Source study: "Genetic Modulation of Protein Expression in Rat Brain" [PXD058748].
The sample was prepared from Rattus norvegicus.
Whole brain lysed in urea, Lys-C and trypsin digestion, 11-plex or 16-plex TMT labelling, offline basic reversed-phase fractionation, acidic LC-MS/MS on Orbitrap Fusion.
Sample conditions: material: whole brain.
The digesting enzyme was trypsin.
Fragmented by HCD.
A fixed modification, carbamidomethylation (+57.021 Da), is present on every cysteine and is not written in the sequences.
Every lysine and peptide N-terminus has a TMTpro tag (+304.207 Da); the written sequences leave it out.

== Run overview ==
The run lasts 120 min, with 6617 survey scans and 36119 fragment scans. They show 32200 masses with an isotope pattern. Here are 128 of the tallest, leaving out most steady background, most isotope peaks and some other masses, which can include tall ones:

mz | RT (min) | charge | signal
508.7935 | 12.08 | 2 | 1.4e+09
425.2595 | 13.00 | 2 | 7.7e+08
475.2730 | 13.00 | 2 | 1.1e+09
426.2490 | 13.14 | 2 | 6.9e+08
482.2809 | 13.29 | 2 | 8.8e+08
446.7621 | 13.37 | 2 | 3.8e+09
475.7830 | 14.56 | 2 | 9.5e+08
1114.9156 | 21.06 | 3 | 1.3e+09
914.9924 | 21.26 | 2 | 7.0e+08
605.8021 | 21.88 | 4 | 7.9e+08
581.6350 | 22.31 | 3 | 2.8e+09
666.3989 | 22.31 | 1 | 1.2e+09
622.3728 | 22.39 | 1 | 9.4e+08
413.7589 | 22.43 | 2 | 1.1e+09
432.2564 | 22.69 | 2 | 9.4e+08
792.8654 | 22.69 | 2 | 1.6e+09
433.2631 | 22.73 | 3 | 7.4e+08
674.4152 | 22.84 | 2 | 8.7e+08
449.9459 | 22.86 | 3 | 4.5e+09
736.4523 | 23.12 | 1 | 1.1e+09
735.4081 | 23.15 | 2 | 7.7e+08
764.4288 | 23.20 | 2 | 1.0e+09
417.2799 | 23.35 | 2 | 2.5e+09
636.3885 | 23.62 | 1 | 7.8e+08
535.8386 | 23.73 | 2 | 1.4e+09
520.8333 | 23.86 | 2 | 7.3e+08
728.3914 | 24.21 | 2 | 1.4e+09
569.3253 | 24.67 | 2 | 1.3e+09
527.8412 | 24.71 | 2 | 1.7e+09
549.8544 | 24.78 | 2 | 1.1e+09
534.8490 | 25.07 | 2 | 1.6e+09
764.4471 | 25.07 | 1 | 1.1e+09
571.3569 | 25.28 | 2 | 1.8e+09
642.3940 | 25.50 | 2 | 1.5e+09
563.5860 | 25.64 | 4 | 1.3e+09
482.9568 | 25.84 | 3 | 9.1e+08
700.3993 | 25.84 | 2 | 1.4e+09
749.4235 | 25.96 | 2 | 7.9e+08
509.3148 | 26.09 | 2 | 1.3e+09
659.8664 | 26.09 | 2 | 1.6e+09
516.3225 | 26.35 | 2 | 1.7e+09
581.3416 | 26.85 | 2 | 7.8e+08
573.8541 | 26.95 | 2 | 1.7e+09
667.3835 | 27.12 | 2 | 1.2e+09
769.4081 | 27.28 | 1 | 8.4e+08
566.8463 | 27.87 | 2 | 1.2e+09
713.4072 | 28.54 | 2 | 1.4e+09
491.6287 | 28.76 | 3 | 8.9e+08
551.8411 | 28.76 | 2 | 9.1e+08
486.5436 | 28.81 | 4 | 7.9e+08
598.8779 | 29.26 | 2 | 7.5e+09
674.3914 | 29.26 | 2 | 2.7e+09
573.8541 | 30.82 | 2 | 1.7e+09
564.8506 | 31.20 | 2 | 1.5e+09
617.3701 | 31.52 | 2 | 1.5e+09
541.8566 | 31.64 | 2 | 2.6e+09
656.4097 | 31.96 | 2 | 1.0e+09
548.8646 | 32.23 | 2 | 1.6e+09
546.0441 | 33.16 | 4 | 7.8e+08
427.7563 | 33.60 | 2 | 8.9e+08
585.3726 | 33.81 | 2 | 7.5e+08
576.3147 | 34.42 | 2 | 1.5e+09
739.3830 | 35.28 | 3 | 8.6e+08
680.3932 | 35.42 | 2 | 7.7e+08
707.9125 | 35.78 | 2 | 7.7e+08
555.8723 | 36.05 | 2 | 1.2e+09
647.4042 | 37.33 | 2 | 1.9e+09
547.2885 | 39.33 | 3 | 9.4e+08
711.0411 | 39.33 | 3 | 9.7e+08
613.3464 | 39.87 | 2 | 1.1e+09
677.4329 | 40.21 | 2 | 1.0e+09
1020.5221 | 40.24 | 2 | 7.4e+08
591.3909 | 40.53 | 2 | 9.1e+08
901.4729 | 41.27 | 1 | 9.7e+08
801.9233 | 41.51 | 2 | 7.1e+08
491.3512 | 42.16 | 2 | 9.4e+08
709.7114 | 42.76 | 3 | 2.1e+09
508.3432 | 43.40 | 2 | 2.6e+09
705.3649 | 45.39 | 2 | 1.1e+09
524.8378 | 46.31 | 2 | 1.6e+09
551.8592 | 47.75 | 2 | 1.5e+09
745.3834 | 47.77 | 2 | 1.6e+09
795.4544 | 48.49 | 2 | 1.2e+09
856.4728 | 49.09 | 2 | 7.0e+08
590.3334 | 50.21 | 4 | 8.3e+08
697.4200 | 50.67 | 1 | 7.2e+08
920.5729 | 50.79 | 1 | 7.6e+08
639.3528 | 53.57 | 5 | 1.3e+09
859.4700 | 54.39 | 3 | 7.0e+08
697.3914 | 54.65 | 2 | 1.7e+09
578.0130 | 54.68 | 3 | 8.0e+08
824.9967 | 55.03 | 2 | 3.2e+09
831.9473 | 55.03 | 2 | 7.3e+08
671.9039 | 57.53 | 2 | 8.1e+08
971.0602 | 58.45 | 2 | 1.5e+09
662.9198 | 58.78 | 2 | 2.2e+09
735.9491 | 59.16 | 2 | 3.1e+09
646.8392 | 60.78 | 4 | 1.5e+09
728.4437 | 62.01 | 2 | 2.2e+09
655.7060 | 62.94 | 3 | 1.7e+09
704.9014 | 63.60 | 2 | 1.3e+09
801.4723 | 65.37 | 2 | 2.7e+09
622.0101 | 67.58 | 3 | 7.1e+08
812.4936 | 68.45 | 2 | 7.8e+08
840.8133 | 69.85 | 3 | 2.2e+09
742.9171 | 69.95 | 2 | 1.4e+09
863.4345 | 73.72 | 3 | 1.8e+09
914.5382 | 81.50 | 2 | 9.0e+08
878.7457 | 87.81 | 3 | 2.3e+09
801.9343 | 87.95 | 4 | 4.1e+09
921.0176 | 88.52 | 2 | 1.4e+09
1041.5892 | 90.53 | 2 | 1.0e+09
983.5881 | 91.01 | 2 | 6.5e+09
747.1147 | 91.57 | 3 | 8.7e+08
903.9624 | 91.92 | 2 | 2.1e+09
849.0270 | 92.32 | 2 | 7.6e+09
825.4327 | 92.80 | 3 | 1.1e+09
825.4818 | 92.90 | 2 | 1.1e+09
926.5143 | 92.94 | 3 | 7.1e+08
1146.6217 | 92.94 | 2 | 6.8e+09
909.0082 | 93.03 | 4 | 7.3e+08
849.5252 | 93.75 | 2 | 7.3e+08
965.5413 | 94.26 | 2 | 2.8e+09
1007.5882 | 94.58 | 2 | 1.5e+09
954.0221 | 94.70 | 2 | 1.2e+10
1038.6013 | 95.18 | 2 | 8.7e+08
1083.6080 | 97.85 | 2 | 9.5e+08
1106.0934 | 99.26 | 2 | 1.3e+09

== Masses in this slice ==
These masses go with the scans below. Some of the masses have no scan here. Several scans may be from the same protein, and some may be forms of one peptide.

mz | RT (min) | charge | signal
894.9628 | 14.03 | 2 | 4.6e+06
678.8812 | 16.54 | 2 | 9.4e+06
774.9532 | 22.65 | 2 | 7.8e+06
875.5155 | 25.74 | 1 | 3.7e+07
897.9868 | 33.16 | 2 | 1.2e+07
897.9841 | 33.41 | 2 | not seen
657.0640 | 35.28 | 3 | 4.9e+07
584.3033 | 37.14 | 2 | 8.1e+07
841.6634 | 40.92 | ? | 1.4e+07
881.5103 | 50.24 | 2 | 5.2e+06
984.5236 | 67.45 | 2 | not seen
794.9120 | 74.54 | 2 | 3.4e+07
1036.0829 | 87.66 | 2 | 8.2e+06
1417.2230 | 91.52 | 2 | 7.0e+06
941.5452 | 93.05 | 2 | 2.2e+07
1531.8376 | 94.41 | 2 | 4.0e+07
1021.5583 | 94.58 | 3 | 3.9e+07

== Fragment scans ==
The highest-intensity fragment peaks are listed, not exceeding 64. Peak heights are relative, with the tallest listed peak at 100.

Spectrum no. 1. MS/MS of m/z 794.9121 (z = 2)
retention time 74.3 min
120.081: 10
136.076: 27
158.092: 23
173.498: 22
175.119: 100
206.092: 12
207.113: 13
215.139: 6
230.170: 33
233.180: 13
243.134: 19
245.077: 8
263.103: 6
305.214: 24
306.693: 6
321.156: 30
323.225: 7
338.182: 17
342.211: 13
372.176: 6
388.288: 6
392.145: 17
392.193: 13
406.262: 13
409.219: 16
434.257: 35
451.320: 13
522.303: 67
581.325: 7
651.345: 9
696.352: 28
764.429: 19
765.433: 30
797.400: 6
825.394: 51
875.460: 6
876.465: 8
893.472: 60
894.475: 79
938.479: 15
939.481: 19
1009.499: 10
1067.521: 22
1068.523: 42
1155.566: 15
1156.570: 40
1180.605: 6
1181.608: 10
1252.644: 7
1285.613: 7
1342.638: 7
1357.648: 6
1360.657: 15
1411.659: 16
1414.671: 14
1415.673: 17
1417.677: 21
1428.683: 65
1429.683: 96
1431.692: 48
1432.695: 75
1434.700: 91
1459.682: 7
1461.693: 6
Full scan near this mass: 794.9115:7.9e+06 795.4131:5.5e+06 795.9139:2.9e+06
Proposed peptide: EFDEIELAYR - high, 99%
Fragment matches:
F immonium: 120.08
Y immonium: 136.08
y1-NH3: 158.09
y1: 175.12
intact tag: 305.21
y2-NH3: 321.16
y2: 338.18
internal EIE: 372.18
internal FDE: 392.15
y3-NH3: 392.19
a1: 406.26
y3: 409.22
b1: 434.26
y4: 522.30
b2: 581.33
y5: 651.35
b3: 696.35
y6: 764.43
a4: 797.40
b4: 825.39
y7-H2O: 875.46
y7: 893.47
b5: 938.48
b6: 1067.52
y9: 1155.57
b7: 1180.61

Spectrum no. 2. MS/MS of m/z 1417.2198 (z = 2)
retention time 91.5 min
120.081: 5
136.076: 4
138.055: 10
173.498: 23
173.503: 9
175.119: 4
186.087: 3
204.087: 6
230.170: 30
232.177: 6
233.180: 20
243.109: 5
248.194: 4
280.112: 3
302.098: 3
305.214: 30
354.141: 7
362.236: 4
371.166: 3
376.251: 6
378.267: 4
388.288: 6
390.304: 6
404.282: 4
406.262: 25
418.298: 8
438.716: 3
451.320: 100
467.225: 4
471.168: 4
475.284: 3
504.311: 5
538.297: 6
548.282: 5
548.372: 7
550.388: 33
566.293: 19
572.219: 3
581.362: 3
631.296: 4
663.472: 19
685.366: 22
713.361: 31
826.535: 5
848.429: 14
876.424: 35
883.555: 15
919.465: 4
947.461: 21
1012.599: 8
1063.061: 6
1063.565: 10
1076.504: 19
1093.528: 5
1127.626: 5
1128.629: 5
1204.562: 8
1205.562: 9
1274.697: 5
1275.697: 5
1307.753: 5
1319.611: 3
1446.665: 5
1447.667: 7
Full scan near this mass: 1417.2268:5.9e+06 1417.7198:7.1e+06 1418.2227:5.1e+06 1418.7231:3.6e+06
Proposed peptide: TCFYAEQGGQIFDEGYLVK - high, 99%
Fragment matches:
F immonium: 120.08
Y immonium: 136.08
internal QG: 186.09
internal QGG: 243.11
internal DEG: 302.10
intact tag: 305.21
internal QGGQ: 371.17
a1: 378.27
b1: 406.26
y1: 451.32
internal CFY: 471.17
a2: 538.30
b2-H2O: 548.28
y2: 550.39
b2: 566.29
y3: 663.47
a3: 685.37
b3: 713.36
y4: 826.54
a4: 848.43
b4: 876.42
y5: 883.56
a5: 919.47
b5: 947.46
y6: 1012.60
b6: 1076.50
y7: 1127.63
y7 M+1: 1128.63
b7: 1204.56
b7 M+1: 1205.56
y8: 1274.70
y8 M+1: 1275.70
b10: 1446.67
b10 M+1: 1447.67

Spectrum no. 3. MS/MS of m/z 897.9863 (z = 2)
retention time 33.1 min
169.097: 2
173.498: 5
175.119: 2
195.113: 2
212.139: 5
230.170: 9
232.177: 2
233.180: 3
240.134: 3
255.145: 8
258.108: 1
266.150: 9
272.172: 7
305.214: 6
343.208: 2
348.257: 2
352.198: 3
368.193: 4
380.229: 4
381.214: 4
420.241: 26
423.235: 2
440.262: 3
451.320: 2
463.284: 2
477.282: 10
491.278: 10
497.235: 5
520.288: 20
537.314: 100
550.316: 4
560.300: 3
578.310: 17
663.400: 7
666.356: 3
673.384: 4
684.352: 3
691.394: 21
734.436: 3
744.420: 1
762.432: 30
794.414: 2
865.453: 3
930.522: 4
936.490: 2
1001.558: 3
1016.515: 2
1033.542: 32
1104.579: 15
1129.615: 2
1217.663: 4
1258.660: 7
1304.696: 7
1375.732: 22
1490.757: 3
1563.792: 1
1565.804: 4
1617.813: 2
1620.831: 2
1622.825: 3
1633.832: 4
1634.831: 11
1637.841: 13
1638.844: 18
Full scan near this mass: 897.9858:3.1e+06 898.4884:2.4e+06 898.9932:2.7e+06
Proposed peptide: DASLAPAAQEPPAPR - high, 99%
Fragment matches:
internal AP: 169.10
y1: 175.12
internal PP: 195.11
internal APA: 240.13
y2-NH3: 255.15
internal QE: 258.11
internal PPA: 266.15
y2: 272.17
intact tag: 305.21
y3: 343.21
internal PAAQ: 368.19
b1: 420.24
y4-NH3: 423.24
y4: 440.26
a2: 463.28
b2: 491.28
internal PAAQE: 497.24
y5-NH3: 520.29
y5: 537.31
a3: 550.32
b3-H2O: 560.30
b3: 578.31
a4: 663.40
y6: 666.36
b4-H2O: 673.38
b4: 691.39
a5: 734.44
b5-H2O: 744.42
b5: 762.43
y7: 794.41
y8: 865.45
b7: 930.52
y9: 936.49
b8: 1001.56
y10-NH3: 1016.52
y10: 1033.54
y11: 1104.58
b9: 1129.62
y12: 1217.66
b10: 1258.66
y13: 1304.70
y14: 1375.73

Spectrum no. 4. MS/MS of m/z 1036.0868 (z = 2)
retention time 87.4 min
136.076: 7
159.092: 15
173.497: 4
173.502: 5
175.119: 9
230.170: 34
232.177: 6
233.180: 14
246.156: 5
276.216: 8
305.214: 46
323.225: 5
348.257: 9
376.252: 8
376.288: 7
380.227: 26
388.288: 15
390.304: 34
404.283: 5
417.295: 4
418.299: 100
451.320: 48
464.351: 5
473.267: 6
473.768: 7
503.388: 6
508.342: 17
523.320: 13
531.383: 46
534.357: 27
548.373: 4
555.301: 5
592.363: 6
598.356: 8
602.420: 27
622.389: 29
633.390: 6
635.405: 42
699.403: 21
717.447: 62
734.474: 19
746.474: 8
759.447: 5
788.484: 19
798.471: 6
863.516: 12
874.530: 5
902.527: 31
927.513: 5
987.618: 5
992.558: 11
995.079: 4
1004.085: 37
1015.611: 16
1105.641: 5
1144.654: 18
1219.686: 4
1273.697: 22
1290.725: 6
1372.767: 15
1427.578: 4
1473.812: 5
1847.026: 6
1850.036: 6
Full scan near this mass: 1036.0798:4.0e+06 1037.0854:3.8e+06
Proposed peptide: LLADANLEEVTM[+15.9949]K - high, 99%
Fragment matches:
intact tag: 305.21
a1: 390.30
b1: 418.30
y1: 451.32
a2: 503.39
b2: 531.38
y2-CH4SO: 534.36
y2: 598.36
b3: 602.42
y3-CH4SO: 635.41
y3: 699.40
b4: 717.45
y4-CH4SO: 734.47
b5: 788.48
y4: 798.47
y5-CH4SO: 863.52
a6: 874.53
b6: 902.53
y5: 927.51
a7: 987.62
y6-CH4SO: 992.56
precursor-CH4SO++: 1004.09
b7: 1015.61
y7-CH4SO: 1105.64
b8: 1144.65
y8-CH4SO: 1219.69
b9: 1273.70
y9-CH4SO: 1290.73
b10: 1372.77
b11: 1473.81

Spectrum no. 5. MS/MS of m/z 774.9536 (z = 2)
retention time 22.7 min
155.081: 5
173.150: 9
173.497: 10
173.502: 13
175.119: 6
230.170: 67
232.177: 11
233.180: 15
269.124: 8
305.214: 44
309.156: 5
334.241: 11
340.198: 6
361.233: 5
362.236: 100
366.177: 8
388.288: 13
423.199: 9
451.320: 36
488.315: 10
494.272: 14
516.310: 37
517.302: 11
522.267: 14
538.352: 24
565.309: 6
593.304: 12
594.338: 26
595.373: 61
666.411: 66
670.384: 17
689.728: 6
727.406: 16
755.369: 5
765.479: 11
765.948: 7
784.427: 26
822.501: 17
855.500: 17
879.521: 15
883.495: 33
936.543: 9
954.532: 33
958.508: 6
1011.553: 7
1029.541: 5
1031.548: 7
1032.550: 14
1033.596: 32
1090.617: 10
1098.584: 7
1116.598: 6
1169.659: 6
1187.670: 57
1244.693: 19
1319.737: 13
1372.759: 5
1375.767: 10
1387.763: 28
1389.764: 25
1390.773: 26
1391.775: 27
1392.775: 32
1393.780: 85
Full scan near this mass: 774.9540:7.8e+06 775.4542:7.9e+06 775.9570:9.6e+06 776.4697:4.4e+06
Proposed peptide: GPGPGGGVAGSK - high, 99%
Fragment matches:
internal PG: 155.08
internal GPGG: 269.12
intact tag: 305.21
internal PGPG: 309.16
a1: 334.24
b1: 362.24
internal PGPGG: 366.18
internal PGPGGG: 423.20
y1: 451.32
a3: 488.32
b3: 516.31
y9++: 517.30
y2: 538.35
y11++: 594.34
y3: 595.37
y4: 666.41
b5: 670.38
b6: 727.41
y5: 765.48
precursor-H2O++: 765.95
b7: 784.43
y6: 822.50
a8: 855.50
y7: 879.52
b8: 883.50
y8: 936.54
b9: 954.53
b10: 1011.55
y9: 1033.60
y10: 1090.62
b11: 1098.58
y11-H2O: 1169.66
y11: 1187.67

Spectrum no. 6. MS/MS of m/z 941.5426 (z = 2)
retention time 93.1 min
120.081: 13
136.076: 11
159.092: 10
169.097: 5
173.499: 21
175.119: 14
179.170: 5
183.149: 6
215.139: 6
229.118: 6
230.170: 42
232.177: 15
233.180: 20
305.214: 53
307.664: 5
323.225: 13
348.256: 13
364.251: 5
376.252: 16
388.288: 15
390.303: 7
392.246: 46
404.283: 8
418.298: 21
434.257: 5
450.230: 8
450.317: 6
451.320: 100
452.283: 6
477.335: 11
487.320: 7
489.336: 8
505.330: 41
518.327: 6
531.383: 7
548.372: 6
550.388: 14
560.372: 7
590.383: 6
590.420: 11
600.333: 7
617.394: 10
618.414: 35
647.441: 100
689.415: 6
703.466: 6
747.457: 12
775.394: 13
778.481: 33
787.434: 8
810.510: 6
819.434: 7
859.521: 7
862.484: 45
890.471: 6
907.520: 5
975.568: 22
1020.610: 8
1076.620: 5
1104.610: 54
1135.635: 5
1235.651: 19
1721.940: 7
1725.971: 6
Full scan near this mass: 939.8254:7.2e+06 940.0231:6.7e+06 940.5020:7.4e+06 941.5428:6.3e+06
Proposed peptide: SLIEDLEMPVK - high, 99%
Fragment matches:
internal DL: 229.12
intact tag: 305.21
a1: 364.25
b1: 392.25
y1: 451.32
a2: 477.34
b2-H2O: 487.32
b2: 505.33
y2: 550.39
a3: 590.42
b3: 618.41
y3: 647.44
b4: 747.46
y4: 778.48
b5: 862.48
y5: 907.52
b6: 975.57
y6: 1020.61
a7: 1076.62
b7: 1104.61
y7: 1135.64
b8: 1235.65

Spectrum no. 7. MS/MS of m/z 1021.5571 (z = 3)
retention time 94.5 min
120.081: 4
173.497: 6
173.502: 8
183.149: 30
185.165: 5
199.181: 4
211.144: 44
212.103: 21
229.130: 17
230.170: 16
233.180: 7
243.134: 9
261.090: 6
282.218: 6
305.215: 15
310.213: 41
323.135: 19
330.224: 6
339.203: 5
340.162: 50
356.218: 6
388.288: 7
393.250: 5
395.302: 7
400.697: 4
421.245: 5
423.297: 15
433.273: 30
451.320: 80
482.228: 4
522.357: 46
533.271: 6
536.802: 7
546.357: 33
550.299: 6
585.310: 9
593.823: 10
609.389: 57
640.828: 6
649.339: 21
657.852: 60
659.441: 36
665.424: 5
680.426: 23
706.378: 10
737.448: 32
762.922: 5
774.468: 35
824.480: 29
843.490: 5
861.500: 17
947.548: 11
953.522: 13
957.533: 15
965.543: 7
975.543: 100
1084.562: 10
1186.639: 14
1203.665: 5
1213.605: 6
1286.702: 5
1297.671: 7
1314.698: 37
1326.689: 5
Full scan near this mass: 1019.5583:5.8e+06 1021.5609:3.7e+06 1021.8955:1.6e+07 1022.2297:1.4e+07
Proposed peptide: QLIDSNPNQPLVILEMESGASAK - high, 99%
Fragment matches:
internal PL-CO: 183.15
internal PL: 211.14
internal NP: 212.10
internal LE: 243.13
internal EM: 261.09
intact tag: 305.22
internal PLV: 310.21
internal QPL: 339.20
internal PNQ: 340.16
internal ILE: 356.22
internal PLVI: 423.30
b1: 433.27
y1: 451.32
y2: 522.36
b2: 546.36
internal PNQPL: 550.30
y3: 609.39
b3: 659.44
internal PLVILE: 665.42
y4: 680.43
y5: 737.45
b4: 774.47
y6: 824.48
b5-H2O: 843.49
b5: 861.50
a6: 947.55
y7: 953.52
b6-H2O: 957.53
b6: 975.54
y8: 1084.56
b8: 1186.64
y9: 1213.61
a9: 1286.70
b9-NH3: 1297.67
b9: 1314.70
y10: 1326.69

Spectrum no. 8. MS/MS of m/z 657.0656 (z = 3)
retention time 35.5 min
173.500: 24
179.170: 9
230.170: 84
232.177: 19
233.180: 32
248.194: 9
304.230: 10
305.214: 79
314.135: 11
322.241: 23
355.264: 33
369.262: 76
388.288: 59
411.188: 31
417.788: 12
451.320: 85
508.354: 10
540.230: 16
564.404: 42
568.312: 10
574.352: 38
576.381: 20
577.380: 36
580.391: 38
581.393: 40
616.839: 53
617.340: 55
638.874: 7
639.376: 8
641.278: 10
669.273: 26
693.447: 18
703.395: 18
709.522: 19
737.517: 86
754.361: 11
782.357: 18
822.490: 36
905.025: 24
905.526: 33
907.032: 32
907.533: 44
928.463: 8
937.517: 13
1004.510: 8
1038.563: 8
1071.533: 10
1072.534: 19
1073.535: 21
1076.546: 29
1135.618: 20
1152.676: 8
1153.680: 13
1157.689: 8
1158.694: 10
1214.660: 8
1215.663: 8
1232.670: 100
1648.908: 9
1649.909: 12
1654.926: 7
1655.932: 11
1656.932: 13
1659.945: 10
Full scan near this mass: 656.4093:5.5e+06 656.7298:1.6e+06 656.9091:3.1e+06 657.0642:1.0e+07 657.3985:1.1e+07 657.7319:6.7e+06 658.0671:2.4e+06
Proposed peptide: KPPTDEELK - high, 99%
Fragment matches:
intact tag: 305.21
internal PTD: 314.14
b1++: 369.26
internal PPTD: 411.19
b2++: 417.79
y1: 451.32
internal PPTDE: 540.23
y2: 564.40
y7++: 568.31
b5++: 574.35
y8++: 616.84
y8++ M+1: 617.34
b6++: 638.87
b6++ M+1: 639.38
internal PPTDEE: 669.27
y3: 693.45
b7++: 703.40
a1: 709.52
b1: 737.52
y4: 822.49
y5: 937.52
y6: 1038.56
y7: 1135.62
y8-H2O: 1214.66
y8-H2O M+1: 1215.66
y8: 1232.67

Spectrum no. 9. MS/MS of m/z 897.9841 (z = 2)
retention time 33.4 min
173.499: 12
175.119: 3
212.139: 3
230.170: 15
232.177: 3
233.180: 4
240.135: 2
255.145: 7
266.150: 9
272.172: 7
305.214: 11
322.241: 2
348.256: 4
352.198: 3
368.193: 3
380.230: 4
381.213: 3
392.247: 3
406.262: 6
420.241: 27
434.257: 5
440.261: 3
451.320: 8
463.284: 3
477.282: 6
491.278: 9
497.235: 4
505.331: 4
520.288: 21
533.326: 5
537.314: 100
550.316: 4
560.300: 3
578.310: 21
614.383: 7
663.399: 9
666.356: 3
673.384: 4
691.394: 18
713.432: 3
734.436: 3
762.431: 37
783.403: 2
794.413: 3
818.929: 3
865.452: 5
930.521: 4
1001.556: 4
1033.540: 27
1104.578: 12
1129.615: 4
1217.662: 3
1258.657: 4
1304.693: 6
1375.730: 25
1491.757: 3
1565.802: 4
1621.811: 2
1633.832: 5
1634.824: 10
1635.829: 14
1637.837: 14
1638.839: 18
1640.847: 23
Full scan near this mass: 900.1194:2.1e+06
Same precursor as scan 3 and at about the same time. Shared peaks include scan 3's y6, y7, y8, y10, y11, y12, y13 and y14.
Proposed peptide: DASLAPAAQEPPAPR - high, 99%
Fragment matches:
y1: 175.12
internal APA: 240.14
y2-NH3: 255.15
internal PPA: 266.15
y2: 272.17
intact tag: 305.21
internal PAAQ: 368.19
a1: 392.25
b1: 420.24
y4: 440.26
a2: 463.28
b2: 491.28
internal PAAQE: 497.24
y5-NH3: 520.29
y5: 537.31
a3: 550.32
b3-H2O: 560.30
b3: 578.31
a4: 663.40
y6: 666.36
b4-H2O: 673.38
b4: 691.39
a5: 734.44
b5: 762.43
y7: 794.41
y8: 865.45
b7: 930.52
b8: 1001.56
y10: 1033.54
y11: 1104.58
b9: 1129.62
y12: 1217.66
b10: 1258.66
y13: 1304.69
y14: 1375.73

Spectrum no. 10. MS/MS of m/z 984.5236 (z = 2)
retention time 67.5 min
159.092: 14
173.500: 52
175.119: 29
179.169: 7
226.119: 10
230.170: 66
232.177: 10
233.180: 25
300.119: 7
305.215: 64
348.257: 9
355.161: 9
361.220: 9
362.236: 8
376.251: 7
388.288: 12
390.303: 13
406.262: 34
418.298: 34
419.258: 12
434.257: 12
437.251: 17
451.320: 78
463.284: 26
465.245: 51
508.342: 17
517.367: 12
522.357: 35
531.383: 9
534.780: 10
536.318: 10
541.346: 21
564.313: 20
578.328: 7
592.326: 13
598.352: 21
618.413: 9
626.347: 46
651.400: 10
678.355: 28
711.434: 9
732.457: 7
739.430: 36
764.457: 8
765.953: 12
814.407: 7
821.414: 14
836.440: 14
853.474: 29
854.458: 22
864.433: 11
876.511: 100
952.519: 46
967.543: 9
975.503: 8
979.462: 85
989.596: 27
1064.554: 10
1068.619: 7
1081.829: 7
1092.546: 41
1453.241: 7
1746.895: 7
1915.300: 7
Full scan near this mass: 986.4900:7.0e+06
Proposed peptide: CVNWDLPQEAK - high, 99%
Fragment matches:
W immonium: 159.09
intact tag: 305.22
internal PQE: 355.16
a1: 437.25
y1: 451.32
b1: 465.25
y2: 522.36
a2: 536.32
b2: 564.31
y3: 651.40
b3: 678.36
a4: 836.44
b4: 864.43
y5: 876.51
b5: 979.46
y6: 989.60
a6: 1064.55
b6: 1092.55

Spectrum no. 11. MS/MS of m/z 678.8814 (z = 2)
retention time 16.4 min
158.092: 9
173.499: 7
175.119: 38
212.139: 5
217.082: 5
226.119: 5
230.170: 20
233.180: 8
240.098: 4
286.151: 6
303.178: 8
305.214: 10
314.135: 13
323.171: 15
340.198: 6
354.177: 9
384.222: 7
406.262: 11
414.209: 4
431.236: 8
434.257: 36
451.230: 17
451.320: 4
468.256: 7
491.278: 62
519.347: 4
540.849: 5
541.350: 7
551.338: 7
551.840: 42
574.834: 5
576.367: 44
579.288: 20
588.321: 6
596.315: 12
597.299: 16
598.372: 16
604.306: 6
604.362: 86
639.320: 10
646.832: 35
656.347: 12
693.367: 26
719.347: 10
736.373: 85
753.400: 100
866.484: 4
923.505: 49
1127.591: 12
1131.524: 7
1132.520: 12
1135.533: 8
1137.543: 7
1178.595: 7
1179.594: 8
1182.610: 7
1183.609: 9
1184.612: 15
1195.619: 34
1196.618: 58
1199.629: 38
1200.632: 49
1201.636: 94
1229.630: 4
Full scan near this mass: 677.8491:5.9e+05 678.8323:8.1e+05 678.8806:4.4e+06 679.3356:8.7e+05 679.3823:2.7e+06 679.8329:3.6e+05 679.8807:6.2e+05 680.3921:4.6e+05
Proposed peptide: EGIPPQQQR - high, 99%
Fragment matches:
y1-NH3: 158.09
y1: 175.12
internal PQ: 226.12
y2-NH3: 286.15
y2: 303.18
intact tag: 305.21
internal PPQ: 323.17
internal PQQ: 354.18
a1: 406.26
y3-NH3: 414.21
y3: 431.24
b1: 434.26
internal PPQQ: 451.23
b2: 491.28
a3: 576.37
internal PPQQQ: 579.29
b3: 604.36
y5-NH3: 639.32
y5: 656.35
y6-NH3: 736.37
y6: 753.40
y7: 866.48
y8: 923.51

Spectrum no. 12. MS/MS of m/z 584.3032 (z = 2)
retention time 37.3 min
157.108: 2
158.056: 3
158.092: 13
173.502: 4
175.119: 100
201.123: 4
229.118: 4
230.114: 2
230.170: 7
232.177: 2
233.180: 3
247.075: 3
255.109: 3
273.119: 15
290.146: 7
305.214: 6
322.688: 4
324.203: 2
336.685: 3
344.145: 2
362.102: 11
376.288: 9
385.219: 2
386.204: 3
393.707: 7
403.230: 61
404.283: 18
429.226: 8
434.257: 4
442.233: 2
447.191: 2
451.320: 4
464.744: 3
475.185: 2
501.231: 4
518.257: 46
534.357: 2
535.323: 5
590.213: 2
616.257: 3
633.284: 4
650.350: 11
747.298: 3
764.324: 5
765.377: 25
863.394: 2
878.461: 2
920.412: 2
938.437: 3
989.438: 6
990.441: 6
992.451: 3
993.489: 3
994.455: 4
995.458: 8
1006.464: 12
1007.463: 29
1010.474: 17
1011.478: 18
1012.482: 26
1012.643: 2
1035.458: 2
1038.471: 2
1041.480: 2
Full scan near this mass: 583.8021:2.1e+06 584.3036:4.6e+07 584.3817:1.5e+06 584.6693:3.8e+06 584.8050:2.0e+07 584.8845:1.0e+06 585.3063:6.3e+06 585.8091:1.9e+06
Proposed peptide: VMDDLDR - high, 99%
Fragment matches:
y1-H2O: 157.11
y1-NH3: 158.09
y1: 175.12
internal DL-CO: 201.12
internal DL: 229.12
internal MD: 247.08
y2-NH3: 273.12
y2: 290.15
intact tag: 305.21
internal DDL: 344.15
internal MDD: 362.10
a1: 376.29
y3-H2O: 385.22
y3-NH3: 386.20
y3: 403.23
b1: 404.28
internal MDDL: 475.19
y4-NH3: 501.23
y4: 518.26
b2: 535.32
y5-NH3: 616.26
y5: 633.28
b3: 650.35
y6-NH3: 747.30
y6: 764.32
b4: 765.38
b5: 878.46
b6: 993.49

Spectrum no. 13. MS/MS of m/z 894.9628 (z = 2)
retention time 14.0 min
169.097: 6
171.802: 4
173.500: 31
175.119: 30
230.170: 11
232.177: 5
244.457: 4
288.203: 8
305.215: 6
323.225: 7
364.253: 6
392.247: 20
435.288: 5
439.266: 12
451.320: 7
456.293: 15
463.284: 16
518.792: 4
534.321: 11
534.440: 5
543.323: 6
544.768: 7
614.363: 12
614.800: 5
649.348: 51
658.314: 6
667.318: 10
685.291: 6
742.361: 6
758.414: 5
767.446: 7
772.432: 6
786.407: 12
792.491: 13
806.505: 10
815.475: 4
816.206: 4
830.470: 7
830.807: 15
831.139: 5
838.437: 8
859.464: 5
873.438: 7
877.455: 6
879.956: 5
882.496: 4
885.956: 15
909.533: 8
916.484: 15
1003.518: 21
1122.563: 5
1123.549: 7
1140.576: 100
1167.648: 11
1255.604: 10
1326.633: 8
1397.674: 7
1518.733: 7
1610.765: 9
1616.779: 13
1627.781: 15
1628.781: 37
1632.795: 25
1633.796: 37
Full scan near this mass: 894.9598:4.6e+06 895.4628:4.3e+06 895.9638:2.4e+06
Proposed peptide: SAADHSGSASASPALR - high, 99%
Fragment matches:
internal PA: 169.10
y1: 175.12
y2: 288.20
intact tag: 305.22
a1: 364.25
b1: 392.25
a2: 435.29
y4-NH3: 439.27
y4: 456.29
b2: 463.28
b3: 534.32
y5: 543.32
b9++: 544.77
y6: 614.36
b11-H2O++: 614.80
b4: 649.35
b12-H2O++: 658.31
b12++: 667.32
b14-H2O++: 742.36
a5: 758.41
y8: 772.43
b5: 786.41
y9: 859.46
b6: 873.44
precursor-H2O++: 885.96
y10: 916.48
y11: 1003.52
y12-H2O: 1122.56
y12-NH3: 1123.55
y12: 1140.58
y13: 1255.60
y14: 1326.63
y15: 1397.67

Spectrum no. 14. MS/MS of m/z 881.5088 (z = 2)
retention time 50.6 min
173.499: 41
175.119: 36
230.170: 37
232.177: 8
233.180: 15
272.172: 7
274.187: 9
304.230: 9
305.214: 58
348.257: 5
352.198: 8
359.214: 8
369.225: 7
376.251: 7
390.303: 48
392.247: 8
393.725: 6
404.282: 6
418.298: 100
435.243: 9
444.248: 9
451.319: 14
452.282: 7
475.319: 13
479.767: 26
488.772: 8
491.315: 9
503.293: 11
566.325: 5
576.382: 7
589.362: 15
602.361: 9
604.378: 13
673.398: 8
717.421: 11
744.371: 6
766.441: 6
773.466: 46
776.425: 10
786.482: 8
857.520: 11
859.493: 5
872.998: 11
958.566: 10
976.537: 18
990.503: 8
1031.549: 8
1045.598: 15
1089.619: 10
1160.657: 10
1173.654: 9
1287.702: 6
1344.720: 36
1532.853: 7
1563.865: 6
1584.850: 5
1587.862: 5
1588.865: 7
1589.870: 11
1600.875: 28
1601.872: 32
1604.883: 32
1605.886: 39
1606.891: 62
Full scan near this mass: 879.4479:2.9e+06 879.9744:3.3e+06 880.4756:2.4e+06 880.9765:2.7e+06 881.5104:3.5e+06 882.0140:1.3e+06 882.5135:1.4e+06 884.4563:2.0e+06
Proposed peptide: LGNQSTALAVQTVR - high, 99%
Fragment matches:
y1: 175.12
y2: 274.19
intact tag: 305.21
a1: 390.30
b1: 418.30
b2: 475.32
y4: 503.29
b3: 589.36
y5: 602.36
y6: 673.40
b4: 717.42
y7: 786.48
y8: 857.52
precursor-NH3++: 873.00
y9: 958.57
b7: 976.54
y10: 1045.60
b8: 1089.62
b9: 1160.66
y11: 1173.65
y12: 1287.70
y13: 1344.72

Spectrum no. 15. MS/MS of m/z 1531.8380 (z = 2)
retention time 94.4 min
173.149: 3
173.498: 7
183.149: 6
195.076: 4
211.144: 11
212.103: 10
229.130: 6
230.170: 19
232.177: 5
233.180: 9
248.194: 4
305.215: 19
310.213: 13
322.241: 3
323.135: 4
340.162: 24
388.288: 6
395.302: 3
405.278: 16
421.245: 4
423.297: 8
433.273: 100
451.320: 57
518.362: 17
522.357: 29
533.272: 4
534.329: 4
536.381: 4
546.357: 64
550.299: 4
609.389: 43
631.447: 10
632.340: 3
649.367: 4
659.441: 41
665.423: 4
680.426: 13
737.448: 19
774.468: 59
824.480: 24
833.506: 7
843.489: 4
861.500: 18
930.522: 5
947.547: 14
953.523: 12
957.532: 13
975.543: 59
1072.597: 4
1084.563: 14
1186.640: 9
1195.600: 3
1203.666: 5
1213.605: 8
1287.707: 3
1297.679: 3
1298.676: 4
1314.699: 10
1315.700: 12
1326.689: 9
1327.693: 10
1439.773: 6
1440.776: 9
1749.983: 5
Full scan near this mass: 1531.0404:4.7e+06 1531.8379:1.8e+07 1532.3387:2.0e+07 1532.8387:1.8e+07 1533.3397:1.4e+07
The same neutral mass as scan 7, at another charge and at about the same time. Shared peaks include that scan's y3, y4, y5, y6, y7, y8, y9 and y10.
Proposed peptide: QLIDSNPNQPLVILEMESGASAK - high, 99%
Fragment matches:
internal PL-CO: 183.15
internal PL: 211.14
internal NP: 212.10
intact tag: 305.22
internal PLV: 310.21
internal PNQ: 340.16
a1: 405.28
internal PLVI: 423.30
b1: 433.27
y1: 451.32
a2: 518.36
y2: 522.36
internal PLVIL: 536.38
b2: 546.36
internal PNQPL: 550.30
y3: 609.39
a3: 631.45
internal PNQPLV: 649.37
b3: 659.44
internal PLVILE: 665.42
y4: 680.43
y5: 737.45
b4: 774.47
y6: 824.48
a5: 833.51
b5-H2O: 843.49
b5: 861.50
a6: 947.55
y7: 953.52
b6-H2O: 957.53
b6: 975.54
b7: 1072.60
y8: 1084.56
b8: 1186.64
y9-H2O: 1195.60
y9: 1213.61
b9-NH3: 1297.68
b9-NH3 M+1: 1298.68
b9: 1314.70
y22++: 1315.70
y10: 1326.69
y10 M+1: 1327.69
y11: 1439.77
y11 M+1: 1440.78

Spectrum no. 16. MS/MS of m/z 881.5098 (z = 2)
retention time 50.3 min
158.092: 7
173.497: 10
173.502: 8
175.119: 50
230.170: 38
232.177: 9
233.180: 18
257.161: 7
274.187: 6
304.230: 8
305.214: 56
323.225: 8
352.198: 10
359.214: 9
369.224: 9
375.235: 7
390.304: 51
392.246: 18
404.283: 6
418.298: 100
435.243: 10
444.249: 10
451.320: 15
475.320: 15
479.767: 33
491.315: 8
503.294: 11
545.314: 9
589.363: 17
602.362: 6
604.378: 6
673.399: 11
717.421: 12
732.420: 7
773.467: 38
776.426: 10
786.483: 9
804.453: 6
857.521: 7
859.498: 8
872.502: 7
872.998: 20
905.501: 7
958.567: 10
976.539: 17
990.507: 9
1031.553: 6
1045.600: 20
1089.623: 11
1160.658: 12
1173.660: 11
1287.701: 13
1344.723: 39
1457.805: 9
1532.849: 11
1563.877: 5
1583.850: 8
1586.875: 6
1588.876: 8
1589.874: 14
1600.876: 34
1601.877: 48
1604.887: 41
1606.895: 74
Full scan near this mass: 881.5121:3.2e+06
Same precursor as scan 14 and at about the same time. Recurring here: scan 14's y6, y7, y8, y9, y10, y11, y12 and y13.
Proposed peptide: LGNQSTALAVQTVR - high, 99%
Fragment matches:
y1-NH3: 158.09
y1: 175.12
y2-NH3: 257.16
y2: 274.19
intact tag: 305.21
y3: 375.24
a1: 390.30
b1: 418.30
b2: 475.32
y4: 503.29
b3: 589.36
y5: 602.36
y6: 673.40
b4: 717.42
y7: 786.48
b5: 804.45
y8: 857.52
precursor-H2O++: 872.50
precursor-NH3++: 873.00
b6: 905.50
y9: 958.57
b7: 976.54
y10: 1045.60
b8: 1089.62
b9: 1160.66
y11: 1173.66
y12: 1287.70
y13: 1344.72

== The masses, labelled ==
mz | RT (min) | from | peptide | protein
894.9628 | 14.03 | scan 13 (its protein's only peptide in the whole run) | SAADHSGSASASPALR | Wdr7 (rests on one peptide)
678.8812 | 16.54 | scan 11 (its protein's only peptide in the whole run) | EGIPPQQQR | Nedd8 (rests on one peptide)
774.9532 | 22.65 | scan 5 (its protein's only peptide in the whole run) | GPGPGGGVAGSK | Agfg2 (rests on one peptide)
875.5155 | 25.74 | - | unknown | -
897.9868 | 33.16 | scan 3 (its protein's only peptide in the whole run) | DASLAPAAQEPPAPR | Cracd (rests on one peptide)
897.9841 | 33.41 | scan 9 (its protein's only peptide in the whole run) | DASLAPAAQEPPAPR | Cracd (rests on one peptide)
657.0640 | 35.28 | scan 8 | KPPTDEELK | Dek
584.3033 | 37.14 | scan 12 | VMDDLDR | Aars1
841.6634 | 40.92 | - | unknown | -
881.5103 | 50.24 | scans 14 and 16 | LGNQSTALAVQTVR | Agap3
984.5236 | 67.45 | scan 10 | CVNWDLPQEAK | Pik3c3
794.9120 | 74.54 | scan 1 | EFDEIELAYR | Grin2b
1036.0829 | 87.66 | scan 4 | LLADANLEEVTM[+15.9949]K | Dek
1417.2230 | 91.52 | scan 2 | TCFYAEQGGQIFDEGYLVK | Aars1
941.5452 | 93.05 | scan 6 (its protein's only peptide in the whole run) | SLIEDLEMPVK | Ipo8 (rests on one peptide)
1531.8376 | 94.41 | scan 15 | QLIDSNPNQPLVILEMESGASAK | Aars1
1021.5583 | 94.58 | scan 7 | QLIDSNPNQPLVILEMESGASAK | Aars1

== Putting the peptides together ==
- Scans 2, 7, 12 and 15: 3 peptides of Alanine--tRNA ligase, cytoplasmic (Aars1, P50475). These scans cover residues 532-550, 825-831 and 847-869 of its 968 residues.
- Scans 4 and 8: 2 peptides of Protein DEK (Dek, Q6AXS3). These scans cover residues 321-329 and 335-347 of its 378 residues.